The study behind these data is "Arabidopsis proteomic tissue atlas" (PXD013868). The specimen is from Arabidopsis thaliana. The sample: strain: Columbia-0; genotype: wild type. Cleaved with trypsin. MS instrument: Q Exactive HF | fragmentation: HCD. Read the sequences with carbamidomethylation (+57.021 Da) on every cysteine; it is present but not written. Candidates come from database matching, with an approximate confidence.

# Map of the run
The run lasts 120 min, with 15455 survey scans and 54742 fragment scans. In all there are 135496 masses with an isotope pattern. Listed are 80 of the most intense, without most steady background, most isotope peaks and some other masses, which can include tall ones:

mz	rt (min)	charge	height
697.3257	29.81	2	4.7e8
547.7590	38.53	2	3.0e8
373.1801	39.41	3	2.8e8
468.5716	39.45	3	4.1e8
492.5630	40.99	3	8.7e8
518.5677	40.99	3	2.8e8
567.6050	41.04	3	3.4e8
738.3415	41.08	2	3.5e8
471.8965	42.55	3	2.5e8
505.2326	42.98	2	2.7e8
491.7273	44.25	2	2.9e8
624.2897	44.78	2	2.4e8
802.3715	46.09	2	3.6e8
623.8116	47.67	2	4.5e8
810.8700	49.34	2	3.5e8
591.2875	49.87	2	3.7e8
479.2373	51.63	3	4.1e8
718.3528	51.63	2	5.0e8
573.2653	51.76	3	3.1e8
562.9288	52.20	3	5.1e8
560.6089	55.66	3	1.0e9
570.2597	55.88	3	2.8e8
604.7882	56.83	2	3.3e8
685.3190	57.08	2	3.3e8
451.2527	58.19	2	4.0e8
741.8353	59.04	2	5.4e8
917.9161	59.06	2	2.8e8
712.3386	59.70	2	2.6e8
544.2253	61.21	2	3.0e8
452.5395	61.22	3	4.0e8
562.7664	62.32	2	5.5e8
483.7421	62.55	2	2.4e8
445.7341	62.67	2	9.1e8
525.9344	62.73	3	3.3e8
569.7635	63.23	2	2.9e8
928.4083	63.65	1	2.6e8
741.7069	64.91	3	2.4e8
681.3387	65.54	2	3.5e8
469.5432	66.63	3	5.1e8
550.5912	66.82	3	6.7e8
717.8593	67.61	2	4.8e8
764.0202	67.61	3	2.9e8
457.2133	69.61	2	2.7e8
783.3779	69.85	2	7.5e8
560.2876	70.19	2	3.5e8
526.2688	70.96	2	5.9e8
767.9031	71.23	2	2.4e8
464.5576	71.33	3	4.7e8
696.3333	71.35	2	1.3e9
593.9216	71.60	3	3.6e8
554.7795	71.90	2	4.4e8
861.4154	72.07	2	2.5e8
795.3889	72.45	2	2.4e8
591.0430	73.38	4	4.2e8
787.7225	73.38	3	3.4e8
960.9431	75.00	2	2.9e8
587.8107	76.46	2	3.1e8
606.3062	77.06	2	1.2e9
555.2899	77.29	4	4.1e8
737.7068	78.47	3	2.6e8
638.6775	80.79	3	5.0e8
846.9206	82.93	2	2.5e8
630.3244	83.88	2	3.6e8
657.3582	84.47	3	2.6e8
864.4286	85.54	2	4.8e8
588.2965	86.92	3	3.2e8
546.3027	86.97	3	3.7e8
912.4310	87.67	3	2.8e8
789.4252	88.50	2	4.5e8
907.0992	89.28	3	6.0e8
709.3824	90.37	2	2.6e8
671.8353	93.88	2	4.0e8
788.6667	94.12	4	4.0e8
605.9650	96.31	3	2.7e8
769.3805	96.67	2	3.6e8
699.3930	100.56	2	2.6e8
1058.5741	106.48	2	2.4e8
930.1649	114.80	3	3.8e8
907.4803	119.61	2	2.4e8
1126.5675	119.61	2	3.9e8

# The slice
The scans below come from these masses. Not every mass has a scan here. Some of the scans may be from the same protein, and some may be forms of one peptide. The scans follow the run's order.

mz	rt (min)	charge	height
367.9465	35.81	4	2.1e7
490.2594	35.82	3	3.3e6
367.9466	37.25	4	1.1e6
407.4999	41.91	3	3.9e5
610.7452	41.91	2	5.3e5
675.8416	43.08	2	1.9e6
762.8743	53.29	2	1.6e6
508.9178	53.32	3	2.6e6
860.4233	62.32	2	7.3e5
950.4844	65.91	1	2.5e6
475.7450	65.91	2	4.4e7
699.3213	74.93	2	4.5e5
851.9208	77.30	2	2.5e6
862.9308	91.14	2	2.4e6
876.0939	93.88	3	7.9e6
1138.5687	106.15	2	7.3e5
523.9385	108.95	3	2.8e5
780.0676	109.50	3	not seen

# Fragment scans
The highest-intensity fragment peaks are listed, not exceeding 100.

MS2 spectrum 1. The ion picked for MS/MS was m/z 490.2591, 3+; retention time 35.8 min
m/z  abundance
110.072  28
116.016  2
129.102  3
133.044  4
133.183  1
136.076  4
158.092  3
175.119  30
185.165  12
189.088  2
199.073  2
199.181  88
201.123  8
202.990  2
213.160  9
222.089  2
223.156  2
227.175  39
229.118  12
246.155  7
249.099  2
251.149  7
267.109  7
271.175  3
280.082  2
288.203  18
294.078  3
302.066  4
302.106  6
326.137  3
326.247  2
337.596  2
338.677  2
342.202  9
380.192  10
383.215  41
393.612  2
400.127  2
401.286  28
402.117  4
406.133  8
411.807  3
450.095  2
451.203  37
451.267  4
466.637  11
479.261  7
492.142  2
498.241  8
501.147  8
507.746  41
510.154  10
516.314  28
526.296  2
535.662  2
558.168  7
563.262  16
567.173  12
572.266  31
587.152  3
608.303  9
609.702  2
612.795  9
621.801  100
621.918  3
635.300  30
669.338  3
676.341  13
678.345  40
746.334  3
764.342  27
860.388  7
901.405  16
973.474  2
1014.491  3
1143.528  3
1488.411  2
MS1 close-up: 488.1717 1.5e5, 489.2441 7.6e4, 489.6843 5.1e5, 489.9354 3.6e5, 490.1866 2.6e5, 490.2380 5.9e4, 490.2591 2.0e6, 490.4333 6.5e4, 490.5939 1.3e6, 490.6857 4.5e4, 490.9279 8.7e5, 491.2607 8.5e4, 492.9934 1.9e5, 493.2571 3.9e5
Top candidate: ILVELHEHDHAR
Reliability: 0.99
Source protein: Transcriptional repressor ILP1 (ILP1, Q9FNN3)
Fragment matches: H immonium (110.072), y1-NH3 (158.092), y1 (175.119), LV-CO internal (185.165), a2 (199.181), VE-CO internal (201.123), LV internal (213.160), LH-CO internal (223.156), b2 (227.175), VE internal (229.118), y2 (246.155), HE-H2O internal (249.099), LH internal (251.149), HE internal (267.109), b3 (326.247), LVE internal (342.202), ELH internal (380.192), y3 (383.215), y7²⁺ (451.203), VELH internal (479.261), y4 (498.241), y8²⁺ (507.746), y9-H2O²⁺ (563.262), y9²⁺ (572.266), y10-H2O²⁺ (612.795), y10²⁺ (621.801), y5 (635.300), y11-H2O²⁺ (669.338), y11²⁺ (678.345), y6-H2O (746.334), y6 (764.342), y7 (901.405), y8 (1014.491), y9 (1143.528)

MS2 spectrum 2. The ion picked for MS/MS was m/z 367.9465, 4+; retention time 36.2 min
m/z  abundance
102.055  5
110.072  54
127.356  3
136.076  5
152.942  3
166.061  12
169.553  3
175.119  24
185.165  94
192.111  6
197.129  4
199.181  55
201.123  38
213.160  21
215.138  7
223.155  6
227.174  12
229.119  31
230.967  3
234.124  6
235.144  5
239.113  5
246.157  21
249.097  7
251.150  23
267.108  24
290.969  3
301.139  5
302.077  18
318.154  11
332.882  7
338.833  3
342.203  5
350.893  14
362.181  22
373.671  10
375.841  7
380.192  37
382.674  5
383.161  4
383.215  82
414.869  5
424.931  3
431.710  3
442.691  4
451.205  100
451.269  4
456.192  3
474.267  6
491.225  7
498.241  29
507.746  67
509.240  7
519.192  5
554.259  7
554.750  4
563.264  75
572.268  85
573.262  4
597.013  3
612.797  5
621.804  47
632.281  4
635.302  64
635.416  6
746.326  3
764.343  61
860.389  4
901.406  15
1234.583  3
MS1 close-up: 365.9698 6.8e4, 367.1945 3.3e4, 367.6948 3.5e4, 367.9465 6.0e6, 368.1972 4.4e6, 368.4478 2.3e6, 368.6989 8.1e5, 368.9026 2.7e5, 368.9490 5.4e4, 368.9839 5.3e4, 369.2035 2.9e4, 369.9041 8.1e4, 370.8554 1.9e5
The same neutral mass as scan 1, in a different charge state and at about the same time. Shared peaks include scan 1's y4, y5, y6, y7, y7²⁺, y8²⁺, y9²⁺ and y10²⁺.
Top candidate: ILVELHEHDHAR
Reliability: 0.99
Source protein: Transcriptional repressor ILP1 (ILP1, Q9FNN3)
Fragment matches: E immonium (102.055), H immonium (110.072), y1 (175.119), LV-CO internal (185.165), y3²⁺ (192.111), a2 (199.181), VE-CO internal (201.123), LV internal (213.160), LH-CO internal (223.155), b2 (227.174), VE internal (229.119), HE-CO internal (239.113), y2 (246.157), HE-H2O internal (249.097), LH internal (251.150), HE internal (267.108), y7³⁺ (301.139), y5²⁺ (318.154), y8³⁺ (338.833), LVE internal (342.203), ELH-H2O internal (362.181), y6-H2O²⁺ (373.671), ELH internal (380.192), y6²⁺ (382.674), y3 (383.215), y10³⁺ (414.869), y7-NH3²⁺ (442.691), y7²⁺ (451.205), y4 (498.241), y8²⁺ (507.746), HEHD internal (519.192), y9-H2O²⁺ (563.264), y9²⁺ (572.268), y10-H2O²⁺ (612.797), y10²⁺ (621.804), y5 (635.302), y6-H2O (746.326), y6 (764.343), y7 (901.406)

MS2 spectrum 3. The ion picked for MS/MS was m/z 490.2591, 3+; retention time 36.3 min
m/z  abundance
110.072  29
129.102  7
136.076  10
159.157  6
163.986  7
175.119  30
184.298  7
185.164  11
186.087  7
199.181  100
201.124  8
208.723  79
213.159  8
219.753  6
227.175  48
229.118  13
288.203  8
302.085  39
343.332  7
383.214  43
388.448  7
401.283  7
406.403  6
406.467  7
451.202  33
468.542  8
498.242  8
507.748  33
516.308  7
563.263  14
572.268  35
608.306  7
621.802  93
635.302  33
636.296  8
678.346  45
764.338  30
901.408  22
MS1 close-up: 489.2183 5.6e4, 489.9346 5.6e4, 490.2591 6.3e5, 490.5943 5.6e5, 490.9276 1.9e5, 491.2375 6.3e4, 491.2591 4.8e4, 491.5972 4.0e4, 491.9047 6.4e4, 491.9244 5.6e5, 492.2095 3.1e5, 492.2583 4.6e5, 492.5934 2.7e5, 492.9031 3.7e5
Same precursor as scan 1. The peaks in common include scan 1's y5, y6, y7, y7²⁺, y8²⁺, y9²⁺, y10²⁺ and y11²⁺.
Top candidate: ILVELHEHDHAR
Reliability: 0.99
Source protein: Transcriptional repressor ILP1 (ILP1, Q9FNN3)
Fragment matches: H immonium (110.072), y1 (175.119), LV-CO internal (185.164), a2 (199.181), VE-CO internal (201.124), LV internal (213.159), b2 (227.175), VE internal (229.118), y3 (383.214), y7²⁺ (451.202), y4 (498.242), y8²⁺ (507.748), y9-H2O²⁺ (563.263), y9²⁺ (572.268), y10²⁺ (621.802), y5 (635.302), y11²⁺ (678.346), y6 (764.338), y7 (901.408)

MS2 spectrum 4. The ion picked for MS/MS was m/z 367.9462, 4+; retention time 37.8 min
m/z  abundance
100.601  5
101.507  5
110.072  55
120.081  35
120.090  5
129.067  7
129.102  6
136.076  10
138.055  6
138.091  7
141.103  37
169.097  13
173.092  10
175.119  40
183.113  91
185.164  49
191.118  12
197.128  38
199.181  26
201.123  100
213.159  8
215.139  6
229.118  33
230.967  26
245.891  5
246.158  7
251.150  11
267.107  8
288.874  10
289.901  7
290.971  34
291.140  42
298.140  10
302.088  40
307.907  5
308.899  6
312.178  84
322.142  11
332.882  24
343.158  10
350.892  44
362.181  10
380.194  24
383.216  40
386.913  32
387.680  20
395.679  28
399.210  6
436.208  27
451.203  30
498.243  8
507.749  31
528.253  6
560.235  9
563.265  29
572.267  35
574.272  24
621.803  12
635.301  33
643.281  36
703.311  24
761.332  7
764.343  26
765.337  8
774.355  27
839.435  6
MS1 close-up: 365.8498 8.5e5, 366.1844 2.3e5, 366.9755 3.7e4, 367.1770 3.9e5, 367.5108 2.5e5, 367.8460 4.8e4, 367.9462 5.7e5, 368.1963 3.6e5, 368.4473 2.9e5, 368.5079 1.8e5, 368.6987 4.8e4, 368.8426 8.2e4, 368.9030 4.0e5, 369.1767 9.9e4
The same neutral mass as scan 1, in a different charge state, but 2 min later. Shared peaks include scan 1's y3, y4, y5, y6, y7²⁺, y8²⁺, y9²⁺ and y10²⁺.
Top candidate: ILVELHEHDHAR
Reliability: 0.99
Source protein: Transcriptional repressor ILP1 (ILP1, Q9FNN3)
Fragment matches: H immonium (110.072), y1 (175.119), a2 (199.181), y2 (246.158), ELH-H2O internal (362.181), ELH internal (380.194), y3 (383.216), y7²⁺ (451.203), y4 (498.243), y8²⁺ (507.749), y9-H2O²⁺ (563.265), y9²⁺ (572.267), y10²⁺ (621.803), y5 (635.301), y6 (764.343)

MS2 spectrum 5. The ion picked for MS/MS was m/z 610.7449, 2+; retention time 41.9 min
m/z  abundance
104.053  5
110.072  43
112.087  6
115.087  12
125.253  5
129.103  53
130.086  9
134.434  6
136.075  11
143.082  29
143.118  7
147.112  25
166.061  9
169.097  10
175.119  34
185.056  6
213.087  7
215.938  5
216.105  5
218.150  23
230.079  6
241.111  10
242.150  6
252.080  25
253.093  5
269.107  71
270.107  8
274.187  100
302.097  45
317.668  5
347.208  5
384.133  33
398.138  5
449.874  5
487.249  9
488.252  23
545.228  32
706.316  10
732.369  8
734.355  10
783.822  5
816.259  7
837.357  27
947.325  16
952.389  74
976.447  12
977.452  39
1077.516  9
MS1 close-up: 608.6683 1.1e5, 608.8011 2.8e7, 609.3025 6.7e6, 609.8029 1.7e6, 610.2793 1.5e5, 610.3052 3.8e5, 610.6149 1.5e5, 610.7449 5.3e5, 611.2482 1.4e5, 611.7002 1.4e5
Top candidate: MHDMGEMDVR
Reliability: 0.99
Source protein: Protein farnesyltransferase subunit beta (FTB, Q38920)
Fragment matches: M immonium (104.053), H immonium (110.072), R-NH3 immonium (112.087), y1 (175.119), a2 (241.111), HD internal (253.093), b2 (269.107), y2 (274.187), b3 (384.133), y9²⁺ (545.228), y6 (706.316), y7 (837.357), y8 (952.389)

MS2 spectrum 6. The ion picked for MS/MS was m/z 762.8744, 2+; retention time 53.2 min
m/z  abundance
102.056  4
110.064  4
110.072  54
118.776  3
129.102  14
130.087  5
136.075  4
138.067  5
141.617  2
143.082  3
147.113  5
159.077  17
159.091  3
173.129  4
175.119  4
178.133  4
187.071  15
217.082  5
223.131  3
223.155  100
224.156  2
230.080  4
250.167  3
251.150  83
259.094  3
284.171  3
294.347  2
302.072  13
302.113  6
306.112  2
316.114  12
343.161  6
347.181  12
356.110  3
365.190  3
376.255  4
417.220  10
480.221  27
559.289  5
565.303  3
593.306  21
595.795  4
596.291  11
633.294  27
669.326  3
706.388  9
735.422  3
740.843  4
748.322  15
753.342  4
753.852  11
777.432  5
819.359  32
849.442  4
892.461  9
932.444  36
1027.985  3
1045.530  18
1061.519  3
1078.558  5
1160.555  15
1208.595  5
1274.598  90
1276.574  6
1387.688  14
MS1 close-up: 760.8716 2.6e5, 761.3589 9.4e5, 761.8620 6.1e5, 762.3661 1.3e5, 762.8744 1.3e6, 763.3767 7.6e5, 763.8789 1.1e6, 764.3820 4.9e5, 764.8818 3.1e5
Top candidate: HINDLLADSEGNAR
Reliability: 0.99
Source protein: External alternative NAD(P)H-ubiquinone oxidoreductase B1, mitochondrial (NDB1, Q1JPL4)
Fragment matches: E immonium (102.056), H immonium (110.072), AD-CO internal (159.077), y1 (175.119), AD internal (187.071), SE internal (217.082), a2 (223.155), b2 (251.150), IND internal (343.161), b3-H2O (347.181), b3 (365.190), y4 (417.220), b4 (480.221), b5 (593.306), y6 (633.294), b6 (706.388), y7 (748.322), b7 (777.432), y8 (819.359), b8 (892.461), y9 (932.444), y10 (1045.530), y11 (1160.555), y12 (1274.598), y13 (1387.688)

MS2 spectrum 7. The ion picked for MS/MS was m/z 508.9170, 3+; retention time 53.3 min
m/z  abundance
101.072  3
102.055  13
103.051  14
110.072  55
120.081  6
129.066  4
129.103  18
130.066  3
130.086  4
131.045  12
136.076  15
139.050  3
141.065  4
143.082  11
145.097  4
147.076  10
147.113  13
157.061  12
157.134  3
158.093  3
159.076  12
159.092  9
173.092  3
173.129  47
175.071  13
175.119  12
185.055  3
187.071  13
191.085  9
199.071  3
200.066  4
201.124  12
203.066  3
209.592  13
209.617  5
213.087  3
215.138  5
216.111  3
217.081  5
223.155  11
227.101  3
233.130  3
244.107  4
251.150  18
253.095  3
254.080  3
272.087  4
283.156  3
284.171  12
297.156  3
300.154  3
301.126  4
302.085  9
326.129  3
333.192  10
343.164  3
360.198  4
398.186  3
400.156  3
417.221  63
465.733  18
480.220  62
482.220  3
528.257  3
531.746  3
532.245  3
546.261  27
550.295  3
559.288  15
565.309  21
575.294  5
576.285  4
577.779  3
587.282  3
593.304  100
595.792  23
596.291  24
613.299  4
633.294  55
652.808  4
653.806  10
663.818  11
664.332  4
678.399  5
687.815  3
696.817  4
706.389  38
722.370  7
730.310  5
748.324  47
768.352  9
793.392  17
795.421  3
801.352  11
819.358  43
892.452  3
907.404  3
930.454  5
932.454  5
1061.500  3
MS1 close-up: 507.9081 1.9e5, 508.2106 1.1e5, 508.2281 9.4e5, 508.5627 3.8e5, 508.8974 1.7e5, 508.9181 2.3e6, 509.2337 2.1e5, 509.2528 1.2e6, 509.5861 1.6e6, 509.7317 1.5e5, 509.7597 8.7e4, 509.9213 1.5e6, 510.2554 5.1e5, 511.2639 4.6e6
Same neutral mass as scan 6, at another charge and at about the same time. The peaks in common include scan 6's b5, b6, b8, y1, y4, y6, y7 and y8.
Top candidate: HINDLLADSEGNAR
Reliability: 0.99
Source protein: External alternative NAD(P)H-ubiquinone oxidoreductase B1, mitochondrial (NDB1, Q1JPL4)
Fragment matches: E immonium (102.055), H immonium (110.072), y1-NH3 (158.093), AD-CO internal (159.076), DS-CO internal (175.071), y1 (175.119), DS-H2O internal (185.055), AD internal (187.071), SE-H2O internal (199.071), DS internal (203.066), SE internal (217.081), a2 (223.155), b2 (251.150), b5²⁺ (297.156), LAD internal (300.154), y3 (360.198), y4 (417.221), b4 (480.220), y5-H2O (528.257), y5 (546.261), a5 (565.309), b5-H2O (575.294), b5-NH3 (576.285), b5 (593.304), y6 (633.294), b6 (706.389), y7-H2O (730.310), y7 (748.324), y8-H2O (801.352), y8 (819.358), b8 (892.452)

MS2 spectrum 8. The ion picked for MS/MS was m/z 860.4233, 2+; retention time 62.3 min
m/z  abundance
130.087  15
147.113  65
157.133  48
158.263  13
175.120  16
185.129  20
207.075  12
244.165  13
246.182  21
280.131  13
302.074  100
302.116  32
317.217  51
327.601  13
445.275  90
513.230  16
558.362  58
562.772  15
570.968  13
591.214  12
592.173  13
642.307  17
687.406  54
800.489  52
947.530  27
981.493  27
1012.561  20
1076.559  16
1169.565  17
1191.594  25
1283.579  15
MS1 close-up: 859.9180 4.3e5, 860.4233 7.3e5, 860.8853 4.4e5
Top candidate: IADNNDEM[Oxidation]IELGAAVK with an M+1 precursor
Reliability: 0.98
Source protein: Transcriptional repressor ILP1 (ILP1, Q9FNN3)
Fragment matches: y1-NH3 (130.087), y1 (147.113), a2 (157.133), b2 (185.129), y2 (246.182), y3 (317.217), y5 (445.275), y6 (558.362), y7 (687.406), y8 (800.489), y9 (947.530), y10 (1076.559), y11 (1191.594)

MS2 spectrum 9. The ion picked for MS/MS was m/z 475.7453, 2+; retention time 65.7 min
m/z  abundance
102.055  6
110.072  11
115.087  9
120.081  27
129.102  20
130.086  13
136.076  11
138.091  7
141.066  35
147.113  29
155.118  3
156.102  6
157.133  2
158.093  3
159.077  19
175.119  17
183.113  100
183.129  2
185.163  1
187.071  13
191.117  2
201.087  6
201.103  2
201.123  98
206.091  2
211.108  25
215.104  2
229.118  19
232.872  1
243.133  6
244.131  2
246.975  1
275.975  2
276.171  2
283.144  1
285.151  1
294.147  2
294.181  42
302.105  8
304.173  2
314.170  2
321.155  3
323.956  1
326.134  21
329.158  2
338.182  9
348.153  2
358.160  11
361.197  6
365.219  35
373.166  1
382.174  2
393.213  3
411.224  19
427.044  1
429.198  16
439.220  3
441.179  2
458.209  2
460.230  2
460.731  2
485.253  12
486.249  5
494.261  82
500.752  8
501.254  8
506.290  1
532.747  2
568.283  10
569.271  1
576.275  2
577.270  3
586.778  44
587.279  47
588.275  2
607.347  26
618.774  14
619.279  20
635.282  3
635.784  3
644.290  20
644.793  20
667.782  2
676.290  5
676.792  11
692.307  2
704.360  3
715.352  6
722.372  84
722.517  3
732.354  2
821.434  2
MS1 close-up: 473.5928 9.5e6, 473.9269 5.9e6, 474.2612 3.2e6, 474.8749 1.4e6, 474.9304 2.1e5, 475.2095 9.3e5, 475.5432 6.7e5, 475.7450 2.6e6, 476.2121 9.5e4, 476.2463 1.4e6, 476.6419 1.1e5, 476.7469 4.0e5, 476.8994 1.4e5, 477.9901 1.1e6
Top candidate: EVDIEAFK
Reliability: 0.99
Source protein: External alternative NAD(P)H-ubiquinone oxidoreductase B1, mitochondrial (NDB1, Q1JPL4)
Fragment matches: a1 (102.055), F immonium (120.081), y1-H2O (129.102), y1-NH3 (130.086), y1 (147.113), EA internal (201.087), a2 (201.123), b2-H2O (211.108), VD internal (215.104), b2 (229.118), IE internal (243.133), y2-H2O (276.171), y2 (294.181), y5²⁺ (304.173), IEA internal (314.170), b3-H2O (326.134), EAF internal (348.153), DIE internal (358.160), y3 (365.219), y7²⁺ (411.224), DIEA internal (429.198), b4-H2O (439.220), y4 (494.261), y5 (607.347), y6-H2O (704.360), y6 (722.372), y7 (821.434)

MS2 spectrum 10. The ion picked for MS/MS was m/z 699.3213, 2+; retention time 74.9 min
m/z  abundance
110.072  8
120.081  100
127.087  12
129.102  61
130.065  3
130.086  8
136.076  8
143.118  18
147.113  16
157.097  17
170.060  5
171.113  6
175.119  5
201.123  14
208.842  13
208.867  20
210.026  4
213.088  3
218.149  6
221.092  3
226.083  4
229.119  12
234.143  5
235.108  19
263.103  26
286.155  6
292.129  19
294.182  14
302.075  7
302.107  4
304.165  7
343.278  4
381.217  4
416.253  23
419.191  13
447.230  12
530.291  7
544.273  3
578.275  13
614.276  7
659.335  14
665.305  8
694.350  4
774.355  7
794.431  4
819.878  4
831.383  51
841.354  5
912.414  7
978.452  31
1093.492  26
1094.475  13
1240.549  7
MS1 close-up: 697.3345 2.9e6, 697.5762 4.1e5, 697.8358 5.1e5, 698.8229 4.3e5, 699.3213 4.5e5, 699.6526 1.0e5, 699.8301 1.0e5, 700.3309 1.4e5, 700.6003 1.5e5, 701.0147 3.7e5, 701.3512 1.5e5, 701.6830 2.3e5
Top candidate: GVFDFGDENPTAK with an M+1 precursor
Reliability: 0.99
Source protein: Transcriptional repressor ILP1 (ILP1, Q9FNN3)
Fragment matches: F immonium (120.081), a2 (129.102), y1-NH3 (130.086), y1 (147.113), b2 (157.097), y2-NH3 (201.123), y2 (218.149), FD-CO internal (235.108), FD internal (263.103), b3-H2O (286.155), b3 (304.165), y4 (416.253), b4 (419.191), y5 (530.291), y6 (659.335), y7 (774.355), y8 (831.383), y9 (978.452), y10 (1093.492), y11 (1240.549)

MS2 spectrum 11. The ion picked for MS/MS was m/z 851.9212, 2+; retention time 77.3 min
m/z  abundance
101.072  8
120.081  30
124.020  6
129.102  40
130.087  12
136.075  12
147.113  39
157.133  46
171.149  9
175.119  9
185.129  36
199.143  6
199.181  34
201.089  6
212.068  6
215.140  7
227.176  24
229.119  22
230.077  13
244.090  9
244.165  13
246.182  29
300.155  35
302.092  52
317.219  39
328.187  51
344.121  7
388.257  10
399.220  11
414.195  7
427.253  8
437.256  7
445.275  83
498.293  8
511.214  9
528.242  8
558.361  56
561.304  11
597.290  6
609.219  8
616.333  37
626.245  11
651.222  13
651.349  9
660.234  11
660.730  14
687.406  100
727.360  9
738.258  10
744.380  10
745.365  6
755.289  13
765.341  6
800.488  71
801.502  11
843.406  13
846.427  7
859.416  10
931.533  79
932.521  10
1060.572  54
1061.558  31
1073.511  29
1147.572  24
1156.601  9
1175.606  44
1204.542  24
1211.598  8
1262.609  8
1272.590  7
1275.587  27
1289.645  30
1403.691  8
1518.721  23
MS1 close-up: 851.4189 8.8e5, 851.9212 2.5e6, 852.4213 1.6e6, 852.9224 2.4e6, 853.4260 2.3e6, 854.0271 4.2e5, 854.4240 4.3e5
Top candidate: IADNNDEMIELGAAVK
Reliability: 0.99
Source protein: Transcriptional repressor ILP1 (ILP1, Q9FNN3)
Fragment matches: y1-H2O (129.102), y1-NH3 (130.087), y1 (147.113), a2 (157.133), b2 (185.129), DN internal (230.077), y2 (246.182), b3 (300.155), y3 (317.219), DNN internal (344.121), y4 (388.257), b4 (414.195), y5 (445.275), b5-NH3 (511.214), b5 (528.242), y6 (558.361), b6-NH3 (626.245), y7 (687.406), b7-NH3 (755.289), y8 (800.488), precursor-NH3²⁺ (843.406), y9 (931.533), y10 (1060.572), y11 (1175.606), y12 (1289.645), y13 (1403.691), y14 (1518.721)

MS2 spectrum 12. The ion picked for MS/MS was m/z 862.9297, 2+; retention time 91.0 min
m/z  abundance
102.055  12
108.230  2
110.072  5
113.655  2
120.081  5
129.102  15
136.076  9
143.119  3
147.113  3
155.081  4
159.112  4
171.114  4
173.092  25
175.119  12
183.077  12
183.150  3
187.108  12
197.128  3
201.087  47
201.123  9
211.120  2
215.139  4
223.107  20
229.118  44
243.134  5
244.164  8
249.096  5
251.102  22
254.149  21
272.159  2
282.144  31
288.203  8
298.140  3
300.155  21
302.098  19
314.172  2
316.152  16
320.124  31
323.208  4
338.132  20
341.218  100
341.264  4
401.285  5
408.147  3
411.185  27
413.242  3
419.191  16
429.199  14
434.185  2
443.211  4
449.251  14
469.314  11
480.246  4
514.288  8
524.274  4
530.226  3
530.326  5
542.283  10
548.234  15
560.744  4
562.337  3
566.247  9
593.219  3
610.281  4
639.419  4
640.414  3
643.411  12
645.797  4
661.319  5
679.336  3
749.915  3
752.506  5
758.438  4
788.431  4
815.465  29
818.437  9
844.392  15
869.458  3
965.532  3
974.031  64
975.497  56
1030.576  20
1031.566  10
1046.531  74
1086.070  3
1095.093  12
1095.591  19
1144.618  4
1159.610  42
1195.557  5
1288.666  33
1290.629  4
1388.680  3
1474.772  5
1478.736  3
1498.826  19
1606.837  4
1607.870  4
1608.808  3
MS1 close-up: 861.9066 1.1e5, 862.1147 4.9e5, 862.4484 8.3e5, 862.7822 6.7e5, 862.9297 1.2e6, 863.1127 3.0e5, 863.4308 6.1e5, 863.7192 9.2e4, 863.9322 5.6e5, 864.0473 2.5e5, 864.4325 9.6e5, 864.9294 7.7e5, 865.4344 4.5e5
Top candidate: SYSVELACGDLEIIR
Reliability: 0.85
Other contenders: SYSVELACGDLEILR (0.10)
The I/L forms fit the peaks equally well.
Source protein: Protein EARLY-RESPONSIVE TO DEHYDRATION 7, chloroplastic (ERD7, O48832) (or a close relative)
Fragment matches, taking the likeliest candidate: E immonium (102.055), Y immonium (136.076), y1 (175.119), a2 (223.107), b2 (251.102), y2 (288.203), SVE-H2O internal (298.140), ELA internal (314.172), SVE internal (316.152), b3-H2O (320.124), b3 (338.132), y3 (401.285), VELA internal (413.242), b4-H2O (419.191), y4 (530.326), b5-H2O (548.234), b5 (566.247), y5 (643.411), b6-H2O (661.319), b6 (679.336), y6 (758.438), y7 (815.465), y8 (975.497), y9 (1046.531), y10 (1159.610), y11 (1288.666), y13 (1474.772)

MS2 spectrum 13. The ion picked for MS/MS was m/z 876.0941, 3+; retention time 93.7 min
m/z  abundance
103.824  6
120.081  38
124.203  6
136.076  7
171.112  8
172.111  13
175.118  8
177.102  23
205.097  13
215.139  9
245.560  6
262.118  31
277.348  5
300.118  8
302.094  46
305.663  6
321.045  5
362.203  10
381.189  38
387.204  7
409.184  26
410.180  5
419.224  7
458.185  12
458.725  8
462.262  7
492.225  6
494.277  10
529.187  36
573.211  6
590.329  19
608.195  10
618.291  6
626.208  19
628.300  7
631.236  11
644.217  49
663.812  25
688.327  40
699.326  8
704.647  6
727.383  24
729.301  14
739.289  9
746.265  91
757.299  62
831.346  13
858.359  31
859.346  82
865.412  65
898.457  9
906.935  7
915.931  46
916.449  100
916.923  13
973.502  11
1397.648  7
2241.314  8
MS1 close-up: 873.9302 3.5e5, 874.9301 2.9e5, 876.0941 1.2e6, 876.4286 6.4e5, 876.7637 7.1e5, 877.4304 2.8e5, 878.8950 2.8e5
Top candidate: HFGQFAPLGGDQAAAELPGDWVSAGK
Reliability: 0.90
Source protein: External alternative NAD(P)H-ubiquinone oxidoreductase B1, mitochondrial (NDB1, Q1JPL4)
Fragment matches: F immonium (120.081), y4 (362.203), y9²⁺ (458.725), b12²⁺ (628.300), b13²⁺ (663.812), b6 (688.327), b14²⁺ (699.326), b8 (898.457), y9 (916.449), b14 (1397.648)

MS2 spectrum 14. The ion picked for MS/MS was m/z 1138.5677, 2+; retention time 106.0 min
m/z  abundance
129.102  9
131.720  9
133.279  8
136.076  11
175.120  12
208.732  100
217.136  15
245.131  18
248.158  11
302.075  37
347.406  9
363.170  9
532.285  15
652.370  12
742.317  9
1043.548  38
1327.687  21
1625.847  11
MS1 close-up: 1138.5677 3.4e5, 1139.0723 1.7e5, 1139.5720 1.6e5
Top candidate: MLYDQGQLANVYLDGFSITK
Reliability: 0.90
Source protein: hypothetical protein (AT9943_LOCUS14718, A0A7G2EZS6)
Fragment matches: y1-H2O (129.102), Y immonium (136.076), a2 (217.136), b2 (245.131), y2 (248.158), y6 (652.370), y9 (1043.548), y12 (1327.687), y15 (1625.847)

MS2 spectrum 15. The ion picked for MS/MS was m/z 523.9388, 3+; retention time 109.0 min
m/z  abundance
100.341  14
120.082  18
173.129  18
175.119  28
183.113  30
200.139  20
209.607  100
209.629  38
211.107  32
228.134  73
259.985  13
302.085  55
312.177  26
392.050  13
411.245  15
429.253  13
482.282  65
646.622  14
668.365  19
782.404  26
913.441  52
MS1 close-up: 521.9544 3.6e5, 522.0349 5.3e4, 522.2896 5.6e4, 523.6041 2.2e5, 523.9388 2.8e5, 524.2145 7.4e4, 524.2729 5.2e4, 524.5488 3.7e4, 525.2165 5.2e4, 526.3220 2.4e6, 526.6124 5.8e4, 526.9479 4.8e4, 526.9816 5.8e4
Top candidate: LNLDSLMNWAVHR with an M+1 precursor
Reliability: 0.99
Source protein: Protein farnesyltransferase subunit beta (FTB, Q38920)
Fragment matches: y1 (175.119), a2 (200.139), b2-NH3 (211.107), b2 (228.134), y2 (312.177), y3 (411.245), y4 (482.282), y5 (668.365), y6 (782.404), y7 (913.441)

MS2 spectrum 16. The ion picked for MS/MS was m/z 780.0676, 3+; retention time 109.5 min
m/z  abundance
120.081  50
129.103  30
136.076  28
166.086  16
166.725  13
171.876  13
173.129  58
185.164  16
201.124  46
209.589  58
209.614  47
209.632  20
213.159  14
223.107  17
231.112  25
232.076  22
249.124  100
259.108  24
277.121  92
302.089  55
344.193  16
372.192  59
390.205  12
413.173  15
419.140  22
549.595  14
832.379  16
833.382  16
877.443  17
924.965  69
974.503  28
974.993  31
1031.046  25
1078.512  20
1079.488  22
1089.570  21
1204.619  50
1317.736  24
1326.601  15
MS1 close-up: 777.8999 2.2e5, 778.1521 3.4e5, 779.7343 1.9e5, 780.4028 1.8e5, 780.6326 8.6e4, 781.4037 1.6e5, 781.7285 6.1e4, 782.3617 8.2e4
Top candidate: not identified

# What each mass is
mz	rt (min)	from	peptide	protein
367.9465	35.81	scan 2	ILVELHEHDHAR	ILP1
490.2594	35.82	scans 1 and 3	ILVELHEHDHAR	ILP1
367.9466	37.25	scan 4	ILVELHEHDHAR	ILP1
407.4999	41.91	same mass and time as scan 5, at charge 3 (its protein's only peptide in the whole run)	MHDMGEMDVR	FTB (rests on one peptide)
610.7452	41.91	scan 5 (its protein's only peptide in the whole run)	MHDMGEMDVR	FTB (rests on one peptide)
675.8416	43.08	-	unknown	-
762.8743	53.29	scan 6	HINDLLADSEGNAR	NDB1
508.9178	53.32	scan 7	HINDLLADSEGNAR	NDB1
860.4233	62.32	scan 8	IADNNDEM[Oxidation]IELGAAVK with an M+1 precursor	ILP1
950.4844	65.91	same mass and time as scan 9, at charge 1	EVDIEAFK	NDB1
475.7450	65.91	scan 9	EVDIEAFK	NDB1
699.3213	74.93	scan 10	GVFDFGDENPTAK with an M+1 precursor	ILP1
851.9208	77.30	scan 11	IADNNDEMIELGAAVK	ILP1
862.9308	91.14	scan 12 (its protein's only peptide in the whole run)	SYSVELACGDLEIIR	ERD7 (or a close relative) (rests on one peptide)
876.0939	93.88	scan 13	HFGQFAPLGGDQAAAELPGDWVSAGK	NDB1
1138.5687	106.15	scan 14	MLYDQGQLANVYLDGFSITK	hypothetical protein (A0A7G2EZS6)
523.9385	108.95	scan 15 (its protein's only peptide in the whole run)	LNLDSLMNWAVHR with an M+1 precursor	FTB (rests on one peptide)
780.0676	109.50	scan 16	unknown	-

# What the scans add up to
- Scans 1, 2, 3, 4, 8, 10 and 11: 3 peptides of Transcriptional repressor ILP1 (ILP1, Q9FNN3). These scans cover residues 249-261, 456-471 and 885-896 of its 908 residues.
- Scans 5 and 15: 2 peptides of Protein farnesyltransferase subunit beta (FTB, Q38920). These scans cover residues 201-210 and 276-288 of its 482 residues.
- Scans 6, 7, 9 and 13: 3 peptides of External alternative NAD(P)H-ubiquinone oxidoreductase B1, mitochondrial (NDB1, Q1JPL4). These scans cover residues 422-435, 437-444 and 506-531 of its 571 residues.